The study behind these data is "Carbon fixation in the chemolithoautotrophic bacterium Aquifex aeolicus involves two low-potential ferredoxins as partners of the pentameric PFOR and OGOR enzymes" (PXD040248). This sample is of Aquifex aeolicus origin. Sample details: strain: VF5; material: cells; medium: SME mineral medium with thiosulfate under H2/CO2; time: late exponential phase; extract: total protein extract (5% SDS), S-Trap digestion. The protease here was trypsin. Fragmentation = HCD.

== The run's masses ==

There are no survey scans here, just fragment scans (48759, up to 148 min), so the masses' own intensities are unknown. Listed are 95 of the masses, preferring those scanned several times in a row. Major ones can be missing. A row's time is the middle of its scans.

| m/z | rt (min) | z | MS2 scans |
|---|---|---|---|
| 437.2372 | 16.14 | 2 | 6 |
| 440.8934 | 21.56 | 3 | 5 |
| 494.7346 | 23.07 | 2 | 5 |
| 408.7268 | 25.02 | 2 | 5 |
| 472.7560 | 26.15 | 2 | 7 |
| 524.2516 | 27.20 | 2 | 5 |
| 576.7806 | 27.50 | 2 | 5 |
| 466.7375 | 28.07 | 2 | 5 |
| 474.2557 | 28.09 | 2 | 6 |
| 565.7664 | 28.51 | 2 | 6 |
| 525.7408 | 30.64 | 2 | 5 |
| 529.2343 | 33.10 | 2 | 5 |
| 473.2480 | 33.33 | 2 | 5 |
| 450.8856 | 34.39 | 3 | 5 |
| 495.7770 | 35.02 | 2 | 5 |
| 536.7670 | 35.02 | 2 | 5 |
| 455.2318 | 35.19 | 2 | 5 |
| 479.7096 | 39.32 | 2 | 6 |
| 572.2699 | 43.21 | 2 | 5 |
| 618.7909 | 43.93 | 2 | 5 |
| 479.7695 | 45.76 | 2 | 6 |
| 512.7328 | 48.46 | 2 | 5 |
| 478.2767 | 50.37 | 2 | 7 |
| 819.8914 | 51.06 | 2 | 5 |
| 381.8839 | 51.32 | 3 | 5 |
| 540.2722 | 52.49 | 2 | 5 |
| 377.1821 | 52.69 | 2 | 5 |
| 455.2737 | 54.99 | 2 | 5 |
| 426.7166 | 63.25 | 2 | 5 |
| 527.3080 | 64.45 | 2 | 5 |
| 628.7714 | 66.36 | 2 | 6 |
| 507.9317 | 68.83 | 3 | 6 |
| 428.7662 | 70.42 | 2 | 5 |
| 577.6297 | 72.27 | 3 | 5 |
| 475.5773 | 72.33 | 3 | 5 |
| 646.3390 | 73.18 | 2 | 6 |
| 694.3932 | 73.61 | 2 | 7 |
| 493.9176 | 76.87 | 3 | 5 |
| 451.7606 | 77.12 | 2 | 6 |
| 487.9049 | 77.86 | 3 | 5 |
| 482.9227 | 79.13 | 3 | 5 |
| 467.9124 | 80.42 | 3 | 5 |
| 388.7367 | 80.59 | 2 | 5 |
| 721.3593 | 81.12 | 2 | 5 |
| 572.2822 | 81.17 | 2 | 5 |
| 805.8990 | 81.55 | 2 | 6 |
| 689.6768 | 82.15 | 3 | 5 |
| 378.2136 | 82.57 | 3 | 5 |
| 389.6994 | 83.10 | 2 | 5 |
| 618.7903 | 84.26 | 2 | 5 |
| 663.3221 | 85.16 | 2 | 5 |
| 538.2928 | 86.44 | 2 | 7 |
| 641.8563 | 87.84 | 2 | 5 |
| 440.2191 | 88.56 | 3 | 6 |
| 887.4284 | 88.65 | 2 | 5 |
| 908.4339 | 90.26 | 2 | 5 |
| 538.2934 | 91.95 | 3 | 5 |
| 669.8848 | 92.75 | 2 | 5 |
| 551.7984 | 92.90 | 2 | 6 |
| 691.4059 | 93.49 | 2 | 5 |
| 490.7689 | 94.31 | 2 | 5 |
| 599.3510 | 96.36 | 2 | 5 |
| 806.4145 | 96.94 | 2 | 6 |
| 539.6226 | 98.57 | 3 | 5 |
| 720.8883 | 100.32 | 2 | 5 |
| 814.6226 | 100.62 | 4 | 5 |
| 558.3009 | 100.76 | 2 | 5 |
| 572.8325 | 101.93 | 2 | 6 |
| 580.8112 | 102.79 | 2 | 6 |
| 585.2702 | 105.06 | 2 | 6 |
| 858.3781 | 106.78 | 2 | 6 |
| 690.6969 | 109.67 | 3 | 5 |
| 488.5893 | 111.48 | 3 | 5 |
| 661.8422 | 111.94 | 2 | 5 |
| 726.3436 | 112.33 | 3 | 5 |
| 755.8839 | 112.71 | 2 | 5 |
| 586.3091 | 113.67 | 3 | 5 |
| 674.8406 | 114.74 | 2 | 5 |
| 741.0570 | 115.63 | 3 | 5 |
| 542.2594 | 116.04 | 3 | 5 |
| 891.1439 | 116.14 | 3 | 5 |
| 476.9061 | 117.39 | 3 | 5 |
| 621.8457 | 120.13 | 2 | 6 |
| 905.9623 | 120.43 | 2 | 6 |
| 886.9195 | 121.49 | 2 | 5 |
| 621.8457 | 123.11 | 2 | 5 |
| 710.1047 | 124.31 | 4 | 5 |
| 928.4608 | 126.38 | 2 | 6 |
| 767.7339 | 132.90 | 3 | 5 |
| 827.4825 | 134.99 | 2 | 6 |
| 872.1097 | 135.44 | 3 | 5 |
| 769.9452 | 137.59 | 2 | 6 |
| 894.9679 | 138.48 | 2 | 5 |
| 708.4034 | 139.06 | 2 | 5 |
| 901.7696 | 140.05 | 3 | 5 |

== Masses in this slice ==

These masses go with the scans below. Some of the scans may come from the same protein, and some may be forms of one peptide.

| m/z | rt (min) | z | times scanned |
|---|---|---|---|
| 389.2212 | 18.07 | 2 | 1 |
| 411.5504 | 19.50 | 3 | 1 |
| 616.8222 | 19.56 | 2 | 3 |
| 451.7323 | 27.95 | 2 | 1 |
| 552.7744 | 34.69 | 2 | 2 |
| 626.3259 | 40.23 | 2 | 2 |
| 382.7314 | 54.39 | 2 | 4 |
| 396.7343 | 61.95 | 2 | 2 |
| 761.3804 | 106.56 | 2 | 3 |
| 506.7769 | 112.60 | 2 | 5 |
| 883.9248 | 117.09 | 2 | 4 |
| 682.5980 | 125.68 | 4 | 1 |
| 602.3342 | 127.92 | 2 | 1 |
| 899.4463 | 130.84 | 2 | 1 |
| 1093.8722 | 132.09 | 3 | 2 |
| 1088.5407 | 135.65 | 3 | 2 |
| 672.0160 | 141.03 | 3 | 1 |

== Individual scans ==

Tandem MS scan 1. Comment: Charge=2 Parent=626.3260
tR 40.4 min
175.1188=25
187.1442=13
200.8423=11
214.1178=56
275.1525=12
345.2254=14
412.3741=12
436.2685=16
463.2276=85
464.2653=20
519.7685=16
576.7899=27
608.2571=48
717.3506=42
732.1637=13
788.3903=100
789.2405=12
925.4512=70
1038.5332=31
Marked peaks:
y1 175.1188
y3 345.2254
y6 717.3506
y7 788.3903
y8 925.4512
y8²⁺ 463.2276
y9 1038.5332
y9²⁺ 519.7685
y10²⁺ 576.7899
b2 214.1178
b4 464.2653
a4 436.2685
Best match: VNLHAENEGLR (prob. 99%)
Protein: Cyclic pyranopterin monophosphate synthase (moaC, O66810)

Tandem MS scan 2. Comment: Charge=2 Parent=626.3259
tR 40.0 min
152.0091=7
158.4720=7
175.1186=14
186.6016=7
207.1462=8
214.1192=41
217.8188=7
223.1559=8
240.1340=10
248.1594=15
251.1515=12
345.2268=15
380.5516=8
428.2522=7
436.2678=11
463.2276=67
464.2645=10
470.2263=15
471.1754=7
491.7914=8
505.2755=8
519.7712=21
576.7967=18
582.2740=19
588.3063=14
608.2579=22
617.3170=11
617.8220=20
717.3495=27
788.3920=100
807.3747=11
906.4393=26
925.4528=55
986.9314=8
The same precursor as scan 1 and at about the same time. Recurring here: that scan's y1, y3, y6, y7, y8, y8²⁺, y9²⁺ and y10²⁺.
Marked peaks:
y1 175.1186
y3 345.2268
y5 588.3063
y6 717.3495
y7 788.3920
y8 925.4528
y8²⁺ 463.2276
y9²⁺ 519.7712
y10²⁺ 576.7967
b2 214.1192
b4 464.2645
a4 436.2678
parent-H2O²⁺ 617.3170
parent-NH3²⁺ 617.8220
int(LH-CO) 223.1559
int(LH) 251.1515
Best match: VNLHAENEGLR (prob. 99%)
Protein: Cyclic pyranopterin monophosphate synthase (moaC, O66810)

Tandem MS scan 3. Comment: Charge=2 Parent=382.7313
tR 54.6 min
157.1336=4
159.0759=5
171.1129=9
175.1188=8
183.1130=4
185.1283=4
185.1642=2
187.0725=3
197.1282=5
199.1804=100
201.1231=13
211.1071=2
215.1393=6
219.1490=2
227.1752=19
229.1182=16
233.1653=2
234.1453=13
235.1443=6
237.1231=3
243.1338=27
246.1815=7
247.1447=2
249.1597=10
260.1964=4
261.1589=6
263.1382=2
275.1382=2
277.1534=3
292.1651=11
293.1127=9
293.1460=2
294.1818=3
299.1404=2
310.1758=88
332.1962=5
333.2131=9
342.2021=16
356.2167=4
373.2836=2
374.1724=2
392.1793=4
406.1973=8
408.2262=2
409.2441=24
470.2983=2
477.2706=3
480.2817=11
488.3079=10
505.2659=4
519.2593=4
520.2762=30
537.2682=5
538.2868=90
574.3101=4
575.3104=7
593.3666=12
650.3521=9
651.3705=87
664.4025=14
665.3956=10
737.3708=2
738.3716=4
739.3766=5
Marked peaks: no assignments
Best match: unknown

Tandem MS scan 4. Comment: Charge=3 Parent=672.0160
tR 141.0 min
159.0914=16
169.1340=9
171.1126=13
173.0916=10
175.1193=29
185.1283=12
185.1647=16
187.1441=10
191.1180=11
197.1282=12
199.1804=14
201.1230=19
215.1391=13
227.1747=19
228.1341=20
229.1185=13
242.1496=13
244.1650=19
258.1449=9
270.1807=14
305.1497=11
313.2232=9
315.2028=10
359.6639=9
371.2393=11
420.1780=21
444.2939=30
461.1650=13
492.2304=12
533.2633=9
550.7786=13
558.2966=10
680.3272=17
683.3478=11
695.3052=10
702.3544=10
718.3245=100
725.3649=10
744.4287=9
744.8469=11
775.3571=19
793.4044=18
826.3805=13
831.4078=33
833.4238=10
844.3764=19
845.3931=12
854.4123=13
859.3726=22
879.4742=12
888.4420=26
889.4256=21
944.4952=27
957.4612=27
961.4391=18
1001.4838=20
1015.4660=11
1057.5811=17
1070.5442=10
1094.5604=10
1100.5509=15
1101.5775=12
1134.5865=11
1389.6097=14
Marked peaks:
y4 492.2304
y6 718.3245
y6²⁺ 359.6639
y7 831.4078
y8 944.4952
y9 1057.5811
b8 844.3764
b9 957.4612
b10 1070.5442
y2-H2O 258.1449
b8-H2O 826.3805
W immonium 159.0914
Best match: VGWSDDALIIILPESEEK (prob. 90%)
Protein: Cyclic pyranopterin monophosphate synthase (moaC, O66810)

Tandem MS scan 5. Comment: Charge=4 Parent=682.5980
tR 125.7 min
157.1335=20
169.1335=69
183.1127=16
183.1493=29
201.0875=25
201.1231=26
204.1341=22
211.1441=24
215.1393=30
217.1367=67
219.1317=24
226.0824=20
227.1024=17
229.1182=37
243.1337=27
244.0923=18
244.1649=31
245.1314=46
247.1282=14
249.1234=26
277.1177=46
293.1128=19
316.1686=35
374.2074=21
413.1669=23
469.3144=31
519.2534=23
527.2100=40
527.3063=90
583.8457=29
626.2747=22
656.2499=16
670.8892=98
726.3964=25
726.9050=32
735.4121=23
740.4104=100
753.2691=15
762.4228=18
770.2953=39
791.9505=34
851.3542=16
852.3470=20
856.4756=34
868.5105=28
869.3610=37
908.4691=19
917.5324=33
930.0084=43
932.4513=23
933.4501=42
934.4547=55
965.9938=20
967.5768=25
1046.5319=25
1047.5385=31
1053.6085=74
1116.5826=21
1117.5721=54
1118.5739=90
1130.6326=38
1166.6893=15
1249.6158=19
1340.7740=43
Marked peaks:
y6 740.4104
y7 868.5105
y8 967.5768
y9 1130.6326
y11 1340.7740
y11²⁺ 670.8892
y12²⁺ 735.4121
y13²⁺ 791.9505
y14²⁺ 856.4756
y15²⁺ 930.0084
b2 244.0923
b5 527.2100
b6 656.2499
b7 770.2953
b8 869.3610
y12-NH3²⁺ 726.9050
b2-H2O 226.0824
b7-NH3 753.2691
b8-H2O 851.3542
b8-NH3 852.3470
int(PIY) 374.2074
int(PEGE) 413.1669
int(PEGENV) 626.2747
Best match: ENPEGENVFEIEPIYVKPPYHVK (prob. 99%)
Protein: Gcp-like domain-containing protein (aq_082, O66494)

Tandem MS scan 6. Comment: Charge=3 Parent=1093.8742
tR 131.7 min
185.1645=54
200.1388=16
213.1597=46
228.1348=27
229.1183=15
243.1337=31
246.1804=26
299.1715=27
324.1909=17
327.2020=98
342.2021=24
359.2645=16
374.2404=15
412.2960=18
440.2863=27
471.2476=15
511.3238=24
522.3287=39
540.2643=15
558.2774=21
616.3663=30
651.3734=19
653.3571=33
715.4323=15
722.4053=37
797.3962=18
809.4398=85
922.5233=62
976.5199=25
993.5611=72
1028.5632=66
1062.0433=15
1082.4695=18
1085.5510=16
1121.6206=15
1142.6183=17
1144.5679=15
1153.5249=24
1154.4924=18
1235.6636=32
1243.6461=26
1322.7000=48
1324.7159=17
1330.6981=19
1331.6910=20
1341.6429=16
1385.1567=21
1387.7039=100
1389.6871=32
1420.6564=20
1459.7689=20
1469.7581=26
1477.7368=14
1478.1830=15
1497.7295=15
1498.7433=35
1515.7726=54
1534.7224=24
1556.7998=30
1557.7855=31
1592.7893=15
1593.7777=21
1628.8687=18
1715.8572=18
Marked peaks:
y2 246.1804
y3 359.2645
y4 522.3287
y5 651.3734
y6 722.4053
y7 809.4398
y8 922.5233
y9 993.5611
y10 1121.6206
y11 1235.6636
y12 1322.7000
y13 1469.7581
y14 1556.7998
y26²⁺ 1385.1567
y27²⁺ 1420.6564
b2 213.1597
b3 327.2020
b4 440.2863
b5 511.3238
b10 976.5199
b14 1330.6981
b15 1477.7368
b16 1592.7893
a2 185.1645
int(NL-CO) 200.1388
int(NL) 228.1348
int(NLA) 299.1715
b14 M+1 1331.6910
Best match: LVNLAAAEGHPASVM[Oxidation]DMSFSNQALSAEYIVK (prob. 85%); LVNLAAAEGHPASVMDM[Oxidation]SFSNQALSAEYIVK (prob. 15%)
The fragments leave the site open.
Protein: Adenosylhomocysteinase (ahcY, O67240)

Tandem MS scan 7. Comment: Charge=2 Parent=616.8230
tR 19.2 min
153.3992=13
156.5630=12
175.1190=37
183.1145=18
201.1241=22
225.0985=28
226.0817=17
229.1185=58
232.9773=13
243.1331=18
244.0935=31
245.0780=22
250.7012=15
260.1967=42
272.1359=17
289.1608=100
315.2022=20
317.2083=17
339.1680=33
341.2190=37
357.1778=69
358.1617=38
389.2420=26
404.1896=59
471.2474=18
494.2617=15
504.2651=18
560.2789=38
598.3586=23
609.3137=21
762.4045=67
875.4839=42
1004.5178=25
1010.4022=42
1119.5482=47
Marked peaks:
y6 762.4045
y7 875.4839
y8 1004.5178
y9 1119.5482
y9²⁺ 560.2789
b2 229.1185
b3 358.1617
b4 471.2474
y8-NH3²⁺ 494.2617
a2 201.1241
Best match: IDELTEEQKK (prob. 90%)
Protein: Adenosylhomocysteinase (ahcY, O67240)

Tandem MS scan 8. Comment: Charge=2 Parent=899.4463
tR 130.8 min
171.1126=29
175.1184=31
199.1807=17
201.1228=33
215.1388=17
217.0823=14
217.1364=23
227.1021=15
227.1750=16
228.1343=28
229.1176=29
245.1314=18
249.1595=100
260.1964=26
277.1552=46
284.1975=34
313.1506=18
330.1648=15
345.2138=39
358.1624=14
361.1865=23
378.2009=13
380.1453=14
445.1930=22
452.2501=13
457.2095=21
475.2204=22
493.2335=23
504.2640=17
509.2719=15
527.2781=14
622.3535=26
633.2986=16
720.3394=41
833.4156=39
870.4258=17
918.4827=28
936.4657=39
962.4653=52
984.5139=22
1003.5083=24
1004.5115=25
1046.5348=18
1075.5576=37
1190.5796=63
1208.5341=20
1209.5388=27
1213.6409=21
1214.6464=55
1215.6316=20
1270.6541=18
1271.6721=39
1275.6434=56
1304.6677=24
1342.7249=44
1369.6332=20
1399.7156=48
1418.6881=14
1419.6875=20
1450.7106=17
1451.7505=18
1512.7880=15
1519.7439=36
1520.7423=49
Marked peaks:
y2 260.1964
y4 504.2640
y5 633.2986
y6 720.3394
y7 833.4156
y8 962.4653
y9 1075.5576
y10 1190.5796
y12 1418.6881
y13 1519.7439
b2 277.1552
b3 378.2009
b4 493.2335
b4-H2O 475.2204
a2 249.1595
int(TDL) 330.1648
int(DIE) 358.1624
int(YTD) 380.1453
int(TDLD) 445.1930
y12 M+1 1419.6875
y13 M+1 1520.7423
Best match: LYTDLDIELSEEDLK picked at isotope +2 (prob. 99%)
Protein: 5'-3' exonuclease (aq_1628, O67550)

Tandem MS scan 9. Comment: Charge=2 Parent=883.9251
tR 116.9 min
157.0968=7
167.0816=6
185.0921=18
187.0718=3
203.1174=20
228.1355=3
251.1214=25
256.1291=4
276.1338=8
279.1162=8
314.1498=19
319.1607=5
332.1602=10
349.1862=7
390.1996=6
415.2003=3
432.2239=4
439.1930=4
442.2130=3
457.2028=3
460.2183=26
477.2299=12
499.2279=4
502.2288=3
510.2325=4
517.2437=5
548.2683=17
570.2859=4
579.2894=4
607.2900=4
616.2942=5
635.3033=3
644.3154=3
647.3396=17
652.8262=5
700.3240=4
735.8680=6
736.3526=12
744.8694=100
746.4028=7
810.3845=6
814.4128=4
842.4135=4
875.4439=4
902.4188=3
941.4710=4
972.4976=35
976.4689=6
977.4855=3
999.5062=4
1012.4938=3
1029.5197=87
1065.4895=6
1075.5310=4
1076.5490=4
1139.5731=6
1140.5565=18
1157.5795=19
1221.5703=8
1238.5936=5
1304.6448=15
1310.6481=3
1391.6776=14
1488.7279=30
Marked peaks: no assignments
Best match: unassigned

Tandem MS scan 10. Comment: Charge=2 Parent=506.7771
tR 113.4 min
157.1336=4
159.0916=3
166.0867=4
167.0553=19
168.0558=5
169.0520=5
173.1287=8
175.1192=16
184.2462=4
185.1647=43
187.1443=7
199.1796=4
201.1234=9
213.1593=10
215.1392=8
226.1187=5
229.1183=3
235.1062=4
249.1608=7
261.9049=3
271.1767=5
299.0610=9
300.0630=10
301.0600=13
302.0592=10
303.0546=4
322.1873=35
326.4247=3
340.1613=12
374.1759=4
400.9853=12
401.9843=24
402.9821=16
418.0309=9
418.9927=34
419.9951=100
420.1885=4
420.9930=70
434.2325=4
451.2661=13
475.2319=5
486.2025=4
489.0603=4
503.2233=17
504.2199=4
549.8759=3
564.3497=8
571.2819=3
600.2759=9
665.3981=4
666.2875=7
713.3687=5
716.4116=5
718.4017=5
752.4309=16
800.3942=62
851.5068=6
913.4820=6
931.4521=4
Marked peaks:
y1 175.1192
y2 322.1873
y4 600.2759
y5 713.3687
y6 800.3942
y7 913.4820
b2 213.1593
y3-NH3 420.1885
a2 185.1647
Best match: VISLYDFR (prob. 99%)
Protein: Cyclic pyranopterin monophosphate synthase (moaC, O66810)

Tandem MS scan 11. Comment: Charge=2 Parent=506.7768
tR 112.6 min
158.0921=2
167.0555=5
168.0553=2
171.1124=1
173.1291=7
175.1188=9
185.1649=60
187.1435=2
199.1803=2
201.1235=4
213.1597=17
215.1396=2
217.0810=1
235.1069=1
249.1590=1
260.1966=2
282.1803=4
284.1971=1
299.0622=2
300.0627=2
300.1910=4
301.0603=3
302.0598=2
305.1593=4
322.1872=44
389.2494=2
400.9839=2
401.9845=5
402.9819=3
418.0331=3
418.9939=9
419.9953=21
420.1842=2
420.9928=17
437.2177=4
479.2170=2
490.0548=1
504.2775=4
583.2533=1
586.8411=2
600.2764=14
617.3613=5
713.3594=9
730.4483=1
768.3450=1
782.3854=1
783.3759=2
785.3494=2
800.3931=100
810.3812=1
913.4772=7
Same precursor as scan 10. Shared peaks include that scan's b2, y1, y2, y4, y5, y6 and y7.
Marked peaks:
y1 175.1188
y2 322.1872
y3 437.2177
y4 600.2764
y5 713.3594
y6 800.3931
y7 913.4772
b2 213.1597
b3 300.1910
y1-NH3 158.0921
y2-NH3 305.1593
y3-NH3 420.1842
y4-NH3 583.2533
y6-H2O 782.3854
b3-H2O 282.1803
a2 185.1649
int(IS-CO) 173.1291
int(IS) 201.1235
int(SLYD) 479.2170
Best match: VISLYDFR (prob. 99%)
Protein: Cyclic pyranopterin monophosphate synthase (moaC, O66810)

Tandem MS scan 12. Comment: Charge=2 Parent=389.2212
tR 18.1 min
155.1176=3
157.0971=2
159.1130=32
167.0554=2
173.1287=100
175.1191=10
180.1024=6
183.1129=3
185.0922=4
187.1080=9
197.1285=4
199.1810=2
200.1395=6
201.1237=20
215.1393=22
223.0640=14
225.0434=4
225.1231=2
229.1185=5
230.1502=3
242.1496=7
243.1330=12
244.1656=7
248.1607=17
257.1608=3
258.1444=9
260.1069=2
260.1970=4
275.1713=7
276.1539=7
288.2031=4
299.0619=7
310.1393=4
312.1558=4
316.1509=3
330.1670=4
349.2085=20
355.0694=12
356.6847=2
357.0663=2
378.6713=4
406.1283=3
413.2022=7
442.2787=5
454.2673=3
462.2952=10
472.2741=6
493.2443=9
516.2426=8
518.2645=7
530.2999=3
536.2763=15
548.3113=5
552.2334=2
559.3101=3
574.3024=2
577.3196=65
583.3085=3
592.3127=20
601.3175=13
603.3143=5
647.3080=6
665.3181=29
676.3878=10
Marked peaks:
y2 248.1607
y3 349.2085
y4 462.2952
y5 577.3196
y6 676.3878
b2 201.1237
b3 316.1509
y2-H2O 230.1502
y5-H2O 559.3101
b2-H2O 183.1129
a2 173.1287
int(IT-H2O) 197.1285
int(IT) 215.1393
int(DI) 229.1185
int(DIT-H2O) 312.1558
int(DIT) 330.1670
Best match: TVDITTK (prob. 99%)
Protein: Cyclic pyranopterin monophosphate synthase (moaC, O66810)

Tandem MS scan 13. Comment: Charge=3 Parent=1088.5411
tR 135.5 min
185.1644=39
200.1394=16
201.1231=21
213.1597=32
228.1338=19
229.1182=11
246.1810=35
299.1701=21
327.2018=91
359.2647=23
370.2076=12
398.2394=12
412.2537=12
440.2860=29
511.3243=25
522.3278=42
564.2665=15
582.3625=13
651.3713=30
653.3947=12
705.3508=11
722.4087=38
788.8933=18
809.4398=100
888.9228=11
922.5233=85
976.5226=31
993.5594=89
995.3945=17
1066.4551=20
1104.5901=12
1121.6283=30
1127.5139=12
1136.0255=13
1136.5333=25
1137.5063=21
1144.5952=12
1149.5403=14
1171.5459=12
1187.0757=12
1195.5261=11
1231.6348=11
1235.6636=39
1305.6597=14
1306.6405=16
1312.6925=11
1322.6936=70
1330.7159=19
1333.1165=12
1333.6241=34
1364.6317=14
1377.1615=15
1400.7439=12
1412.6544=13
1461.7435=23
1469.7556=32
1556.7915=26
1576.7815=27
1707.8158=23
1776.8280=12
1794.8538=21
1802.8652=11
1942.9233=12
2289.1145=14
Against scan 6, this peptide measures about 16.00 Da lighter. The peaks in common include scan 6's y7, y8, y9, y10, y11, y12, y13 and y14. Shifted by that mass, divided by the ion's charge: scan 6's b15 to 1461.7435, b16 to 1576.7815, y26²⁺ to 1377.1615, y27²⁺ to 1412.6544.
Marked peaks:
y2 246.1810
y3 359.2647
y4 522.3278
y5 651.3713
y6 722.4087
y7 809.4398
y8 922.5233
y9 993.5594
y10 1121.6283
y11 1235.6636
y12 1322.6936
y13 1469.7556
y14 1556.7915
y16 1802.8652
y26²⁺ 1377.1615
y27²⁺ 1412.6544
b2 213.1597
b3 327.2018
b4 440.2860
b5 511.3243
b6 582.3625
b7 653.3947
b10 976.5226
b13 1231.6348
b14 1330.7159
b15 1461.7435
b16 1576.7815
b16²⁺ 788.8933
b17 1707.8158
b18 1794.8538
b22²⁺ 1136.0255
b23²⁺ 1171.5459
y10-NH3 1104.5901
y12-NH3 1305.6597
y25-NH3²⁺ 1333.1165
b14-H2O 1312.6925
b18-H2O 1776.8280
b18-H2O²⁺ 888.9228
b22-NH3²⁺ 1127.5139
a2 185.1644
int(NL-CO) 200.1394
int(LS) 201.1231
int(NL) 228.1338
int(NLA) 299.1701
int(NLAA) 370.2076
int(VNLA) 398.2394
b22²⁺ M+1 1136.5333
y25-NH3²⁺ M+1 1333.6241
Best match: LVNLAAAEGHPASVMDMSFSNQALSAEYIVK (prob. 99%)
Protein: Adenosylhomocysteinase (ahcY, O67240)

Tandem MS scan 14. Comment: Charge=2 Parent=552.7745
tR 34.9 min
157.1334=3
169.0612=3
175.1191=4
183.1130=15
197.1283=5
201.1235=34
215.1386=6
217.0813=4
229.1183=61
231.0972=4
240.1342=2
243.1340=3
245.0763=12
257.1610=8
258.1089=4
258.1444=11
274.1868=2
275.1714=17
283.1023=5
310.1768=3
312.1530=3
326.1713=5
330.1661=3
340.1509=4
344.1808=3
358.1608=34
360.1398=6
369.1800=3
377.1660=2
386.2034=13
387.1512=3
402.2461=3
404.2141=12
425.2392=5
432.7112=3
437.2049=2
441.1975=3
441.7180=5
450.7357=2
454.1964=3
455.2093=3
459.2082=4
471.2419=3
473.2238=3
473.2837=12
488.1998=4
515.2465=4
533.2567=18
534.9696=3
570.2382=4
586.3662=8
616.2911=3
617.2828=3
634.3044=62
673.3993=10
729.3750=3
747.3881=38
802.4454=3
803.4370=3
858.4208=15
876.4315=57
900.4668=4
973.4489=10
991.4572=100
Against scan 7, the neutral mass is about 128.10 Da lighter. The peaks in common include scan 7's b2, b3 and b4. Moved by the same mass: that scan's y6 to 634.3044 (y5 here), y7 to 747.3881 (y6 here), y8 to 876.4315 (y7 here), y9 to 991.4572 (y8 here).
Marked peaks:
y2 275.1714
y3 404.2141
y4 533.2567
y5 634.3044
y6 747.3881
y7 876.4315
y8 991.4572
b2 229.1183
b3 358.1608
b4 471.2419
y2-H2O 257.1610
y2-NH3 258.1444
y3-H2O 386.2034
y4-H2O 515.2465
y5-H2O 616.2911
y5-NH3 617.2828
y6-H2O 729.3750
y7-H2O 858.4208
y8-H2O 973.4489
b3-H2O 340.1509
a2 201.1235
a3 330.1661
int(LT-H2O) 197.1283
int(LT) 215.1386
int(DE-CO) 217.0813
int(TE) 231.0972
int(EL) 243.1340
int(DE) 245.0763
int(EQ) 258.1089
int(ELT-H2O) 326.1713
int(ELT) 344.1808
int(TEE) 360.1398
int(EEQ) 387.1512
int(DELT) 459.2082
int(ELTE) 473.2238
int(TEEQ) 488.1998
Best match: IDELTEEQK (prob. 99%)
Protein: Adenosylhomocysteinase (ahcY, O67240)
Probable co-eluting peptide: EGNESLAQVR, 2+, precursor 551.78. Ions: y1 175.1191, y2 274.1868, y3 402.2461, y4 473.2837, y5 586.3662, y6 673.3993, y7 802.4454

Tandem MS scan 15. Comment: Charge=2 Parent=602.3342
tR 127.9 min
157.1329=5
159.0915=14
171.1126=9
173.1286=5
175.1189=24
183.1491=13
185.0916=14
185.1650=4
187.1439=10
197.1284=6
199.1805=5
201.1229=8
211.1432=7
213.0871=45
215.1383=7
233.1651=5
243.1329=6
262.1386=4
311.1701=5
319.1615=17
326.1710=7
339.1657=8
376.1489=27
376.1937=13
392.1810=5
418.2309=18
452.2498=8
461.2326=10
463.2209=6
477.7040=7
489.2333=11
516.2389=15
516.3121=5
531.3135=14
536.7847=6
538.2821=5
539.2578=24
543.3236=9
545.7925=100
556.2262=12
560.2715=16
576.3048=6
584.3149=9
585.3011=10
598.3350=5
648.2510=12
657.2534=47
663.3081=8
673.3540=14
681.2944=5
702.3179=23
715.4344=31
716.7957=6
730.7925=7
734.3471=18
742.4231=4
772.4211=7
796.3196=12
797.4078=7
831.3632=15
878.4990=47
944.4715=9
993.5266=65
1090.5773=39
Marked peaks:
y2 262.1386
y3 319.1615
y4 418.2309
y5 531.3135
y7 715.4344
y8 878.4990
y9 993.5266
y10 1090.5773
y10²⁺ 545.7925
b2 211.1432
b3 326.1710
b4 489.2333
b6 673.3540
y10-H2O²⁺ 536.7847
a2 183.1491
int(PD-CO) 185.0916
int(PD) 213.0871
int(PDY) 376.1489
int(DYL) 392.1810
int(DYLA) 463.2209
int(PDYLA) 560.2715
Best match: IPDYLALVGDK (prob. 99%)
Protein: 5'-3' exonuclease (aq_1628, O67550)
Probable co-eluting peptide: EREEHDWESDFLEYYSNR, 4+, precursor 601.76. Ions: y1 175.1189, y3 376.1937, y4 539.2578, b5 681.2944, y5 702.3179, b6 796.3196, y6 831.3632

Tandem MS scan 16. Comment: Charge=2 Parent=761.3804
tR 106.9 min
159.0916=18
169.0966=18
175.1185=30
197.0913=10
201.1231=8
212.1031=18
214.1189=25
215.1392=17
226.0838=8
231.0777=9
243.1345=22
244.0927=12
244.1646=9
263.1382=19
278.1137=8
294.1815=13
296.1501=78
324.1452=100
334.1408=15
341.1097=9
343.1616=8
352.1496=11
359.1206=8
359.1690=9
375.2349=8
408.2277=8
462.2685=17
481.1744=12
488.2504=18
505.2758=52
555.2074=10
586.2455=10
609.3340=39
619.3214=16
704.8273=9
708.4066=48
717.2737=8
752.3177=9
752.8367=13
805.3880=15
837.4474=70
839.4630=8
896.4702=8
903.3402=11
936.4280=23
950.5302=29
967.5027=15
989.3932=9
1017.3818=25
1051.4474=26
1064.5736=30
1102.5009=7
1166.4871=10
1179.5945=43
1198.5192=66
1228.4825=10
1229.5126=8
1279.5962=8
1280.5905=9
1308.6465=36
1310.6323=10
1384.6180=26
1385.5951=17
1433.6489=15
Marked peaks:
y1 175.1185
y3 375.2349
y4 462.2685
y5 609.3340
y6 708.4066
y7 837.4474
y8 950.5302
y9 1064.5736
y10 1179.5945
y11 1308.6465
b2 214.1189
b3 343.1616
b2-NH3 197.0913
b5-NH3 555.2074
int(NED-H2O) 341.1097
int(NED) 359.1206
Best match: VNEDNLEVFSTVR (prob. 99%)
Protein: Cyclic pyranopterin monophosphate synthase (moaC, O66810)
Probable co-eluting peptide: HWFDMGENPNFK, 2+, precursor 761.33. Ions: y2 294.1815, b2 324.1452, y3 408.2277, y4 505.2758, b4 586.2455, y5 619.3214, y7 805.3880, b7 903.3402, y8 936.4280, y9 1051.4474, y10 1198.5192, b10 1228.4825

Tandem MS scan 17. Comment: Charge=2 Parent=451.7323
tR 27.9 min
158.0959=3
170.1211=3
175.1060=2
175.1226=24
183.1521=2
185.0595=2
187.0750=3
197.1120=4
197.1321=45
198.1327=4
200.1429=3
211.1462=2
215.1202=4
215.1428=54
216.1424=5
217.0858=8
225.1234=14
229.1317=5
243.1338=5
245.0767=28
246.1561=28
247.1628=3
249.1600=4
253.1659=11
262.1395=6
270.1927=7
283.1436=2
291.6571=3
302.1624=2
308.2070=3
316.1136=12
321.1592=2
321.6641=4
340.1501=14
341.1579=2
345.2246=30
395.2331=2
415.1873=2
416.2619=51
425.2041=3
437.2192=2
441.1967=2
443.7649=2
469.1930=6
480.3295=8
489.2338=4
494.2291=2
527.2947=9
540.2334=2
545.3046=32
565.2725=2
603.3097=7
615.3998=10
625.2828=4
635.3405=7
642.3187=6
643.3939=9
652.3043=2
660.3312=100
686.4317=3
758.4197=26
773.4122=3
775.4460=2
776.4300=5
Marked peaks:
y2 246.1561
y3 345.2246
y4 416.2619
y5 545.3046
y6 660.3312
y7 773.4122
b2 243.1338
y2-NH3 229.1317
y5-H2O 527.2947
y6-H2O 642.3187
y6-H2O²⁺ 321.6641
b2-H2O 225.1234
b3-H2O 340.1501
b4-H2O 469.1930
b5-H2O 540.2334
int(DE) 245.0767
int(DEA) 316.1136
Best match: EIDEAVAR (prob. 99%)
Protein: Adenosylhomocysteinase (ahcY, O67240)

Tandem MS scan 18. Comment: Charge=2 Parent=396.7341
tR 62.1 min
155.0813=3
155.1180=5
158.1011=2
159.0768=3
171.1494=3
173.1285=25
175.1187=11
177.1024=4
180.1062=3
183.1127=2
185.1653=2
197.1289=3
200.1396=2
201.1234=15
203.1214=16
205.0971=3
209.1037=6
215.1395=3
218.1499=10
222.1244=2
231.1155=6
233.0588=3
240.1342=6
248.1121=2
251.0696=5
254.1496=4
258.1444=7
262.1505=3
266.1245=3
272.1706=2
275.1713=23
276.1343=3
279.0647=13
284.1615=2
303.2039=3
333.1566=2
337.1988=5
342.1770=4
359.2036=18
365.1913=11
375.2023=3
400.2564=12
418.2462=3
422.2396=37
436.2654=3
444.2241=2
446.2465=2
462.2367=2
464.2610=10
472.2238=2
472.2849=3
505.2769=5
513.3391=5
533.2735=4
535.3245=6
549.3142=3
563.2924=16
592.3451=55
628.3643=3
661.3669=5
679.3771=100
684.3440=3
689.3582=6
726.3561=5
Marked peaks:
y2 218.1499
y3 275.1713
y4 422.2396
y5 535.3245
y6 592.3451
y7 679.3771
b2 201.1234
b3 258.1444
y2-H2O 200.1396
y7-H2O 661.3669
b2-H2O 183.1127
b3-H2O 240.1342
a2 173.1285
int(FG-CO) 177.1024
int(FG) 205.0971
int(FGA) 276.1343
int(GIFG) 375.2023
Best match: LSGIFGAK (prob. 99%)
Protein: Cyclic pyranopterin monophosphate synthase (moaC, O66810)
Probable co-eluting peptide: HAGVVYGFPSR, 3+, precursor 397.21. Ions: y1 175.1187, b2 209.1037, y2 262.1505, b3 266.1245, y3 359.2036, b4 365.1913, b5 464.2610, y5 563.2924, b7 684.3440, y6 726.3561

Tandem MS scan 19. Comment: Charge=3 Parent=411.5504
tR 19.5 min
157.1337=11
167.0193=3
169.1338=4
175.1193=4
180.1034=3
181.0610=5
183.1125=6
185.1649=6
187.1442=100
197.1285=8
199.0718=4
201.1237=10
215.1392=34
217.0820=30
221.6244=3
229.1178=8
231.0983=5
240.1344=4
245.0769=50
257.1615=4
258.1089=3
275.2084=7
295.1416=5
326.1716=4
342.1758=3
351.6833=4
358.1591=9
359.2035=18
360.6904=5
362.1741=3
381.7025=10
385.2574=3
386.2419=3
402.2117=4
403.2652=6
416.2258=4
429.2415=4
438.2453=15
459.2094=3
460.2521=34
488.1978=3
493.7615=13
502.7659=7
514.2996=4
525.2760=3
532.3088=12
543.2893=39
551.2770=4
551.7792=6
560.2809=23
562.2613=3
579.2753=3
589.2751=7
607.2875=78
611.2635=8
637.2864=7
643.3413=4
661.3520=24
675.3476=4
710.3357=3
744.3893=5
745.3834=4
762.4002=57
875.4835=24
The same neutral mass as scan 7, at another charge and at about the same time. The peaks in common include scan 7's b2, b3, y6, y7 and y9²⁺.
Marked peaks:
y2 275.2084
y3 403.2652
y4 532.3088
y5 661.3520
y6 762.4002
y6²⁺ 381.7025
y7 875.4835
y7²⁺ 438.2453
y8²⁺ 502.7659
y9²⁺ 560.2809
b2 229.1178
b3 358.1591
y3-H2O 385.2574
y3-NH3 386.2419
y4-H2O 514.2996
y5-H2O 643.3413
y6-H2O 744.3893
y7-H2O²⁺ 429.2415
y8-H2O²⁺ 493.7615
y9-H2O²⁺ 551.2770
a2 201.1237
int(DELT) 459.2094
int(TEEQ) 488.1978
Best match: IDELTEEQKK (prob. 99%)
Protein: Adenosylhomocysteinase (ahcY, O67240)
Probable co-eluting peptide: TLM[Oxidation]TPSR, 2+, precursor 411.21. Ions: y1 175.1193, b2 215.1392, y3 359.2035, b3 362.1741, y4 460.2521, y5 607.2875

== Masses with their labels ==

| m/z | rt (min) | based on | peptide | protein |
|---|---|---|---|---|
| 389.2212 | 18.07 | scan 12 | TVDITTK | moaC |
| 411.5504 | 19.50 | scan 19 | IDELTEEQKK | ahcY |
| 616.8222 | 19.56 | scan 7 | IDELTEEQKK | ahcY |
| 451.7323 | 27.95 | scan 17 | EIDEAVAR | ahcY |
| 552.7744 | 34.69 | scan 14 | IDELTEEQK | ahcY |
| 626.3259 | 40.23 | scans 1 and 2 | VNLHAENEGLR | moaC |
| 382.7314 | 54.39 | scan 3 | unassigned | - |
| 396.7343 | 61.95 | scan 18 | LSGIFGAK | moaC |
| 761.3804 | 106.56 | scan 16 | VNEDNLEVFSTVR | moaC |
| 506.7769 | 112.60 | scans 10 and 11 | VISLYDFR | moaC |
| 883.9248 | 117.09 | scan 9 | unassigned | - |
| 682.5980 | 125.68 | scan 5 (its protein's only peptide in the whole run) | ENPEGENVFEIEPIYVKPPYHVK | Gcp-like domain-containing protein (O66494) (rests on one peptide) |
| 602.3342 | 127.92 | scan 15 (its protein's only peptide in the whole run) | IPDYLALVGDK | aq_1628 (rests on one peptide) |
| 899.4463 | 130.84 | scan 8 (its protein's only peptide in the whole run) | LYTDLDIELSEEDLK picked at isotope +2 | aq_1628 (rests on one peptide) |
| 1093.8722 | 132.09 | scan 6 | LVNLAAAEGHPASVM[Oxidation]DMSFSNQALSAEYIVK (site uncertain) | ahcY |
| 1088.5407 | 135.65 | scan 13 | LVNLAAAEGHPASVMDMSFSNQALSAEYIVK | ahcY |
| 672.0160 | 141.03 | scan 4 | VGWSDDALIIILPESEEK | moaC |

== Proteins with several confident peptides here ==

- Scans 1, 2, 4, 10, 11, 12, 16 and 18: 6 peptides of Cyclic pyranopterin monophosphate synthase (moaC, O66810). These scans cover residues 3-9, 48-55, 78-90, 149-159, 199-206 and 218-235 of its 254 residues.
- Scans 6, 7, 13, 14, 17 and 19: 4 peptides of Adenosylhomocysteinase (ahcY, O67240). These scans cover residues 338-368, 383-390 and 400-409 of its 418 residues.
- Scans 8 and 15: 2 peptides of 5'-3' exonuclease (aq_1628, O67550). These scans cover residues 171-181 and 237-251 of its 289 residues.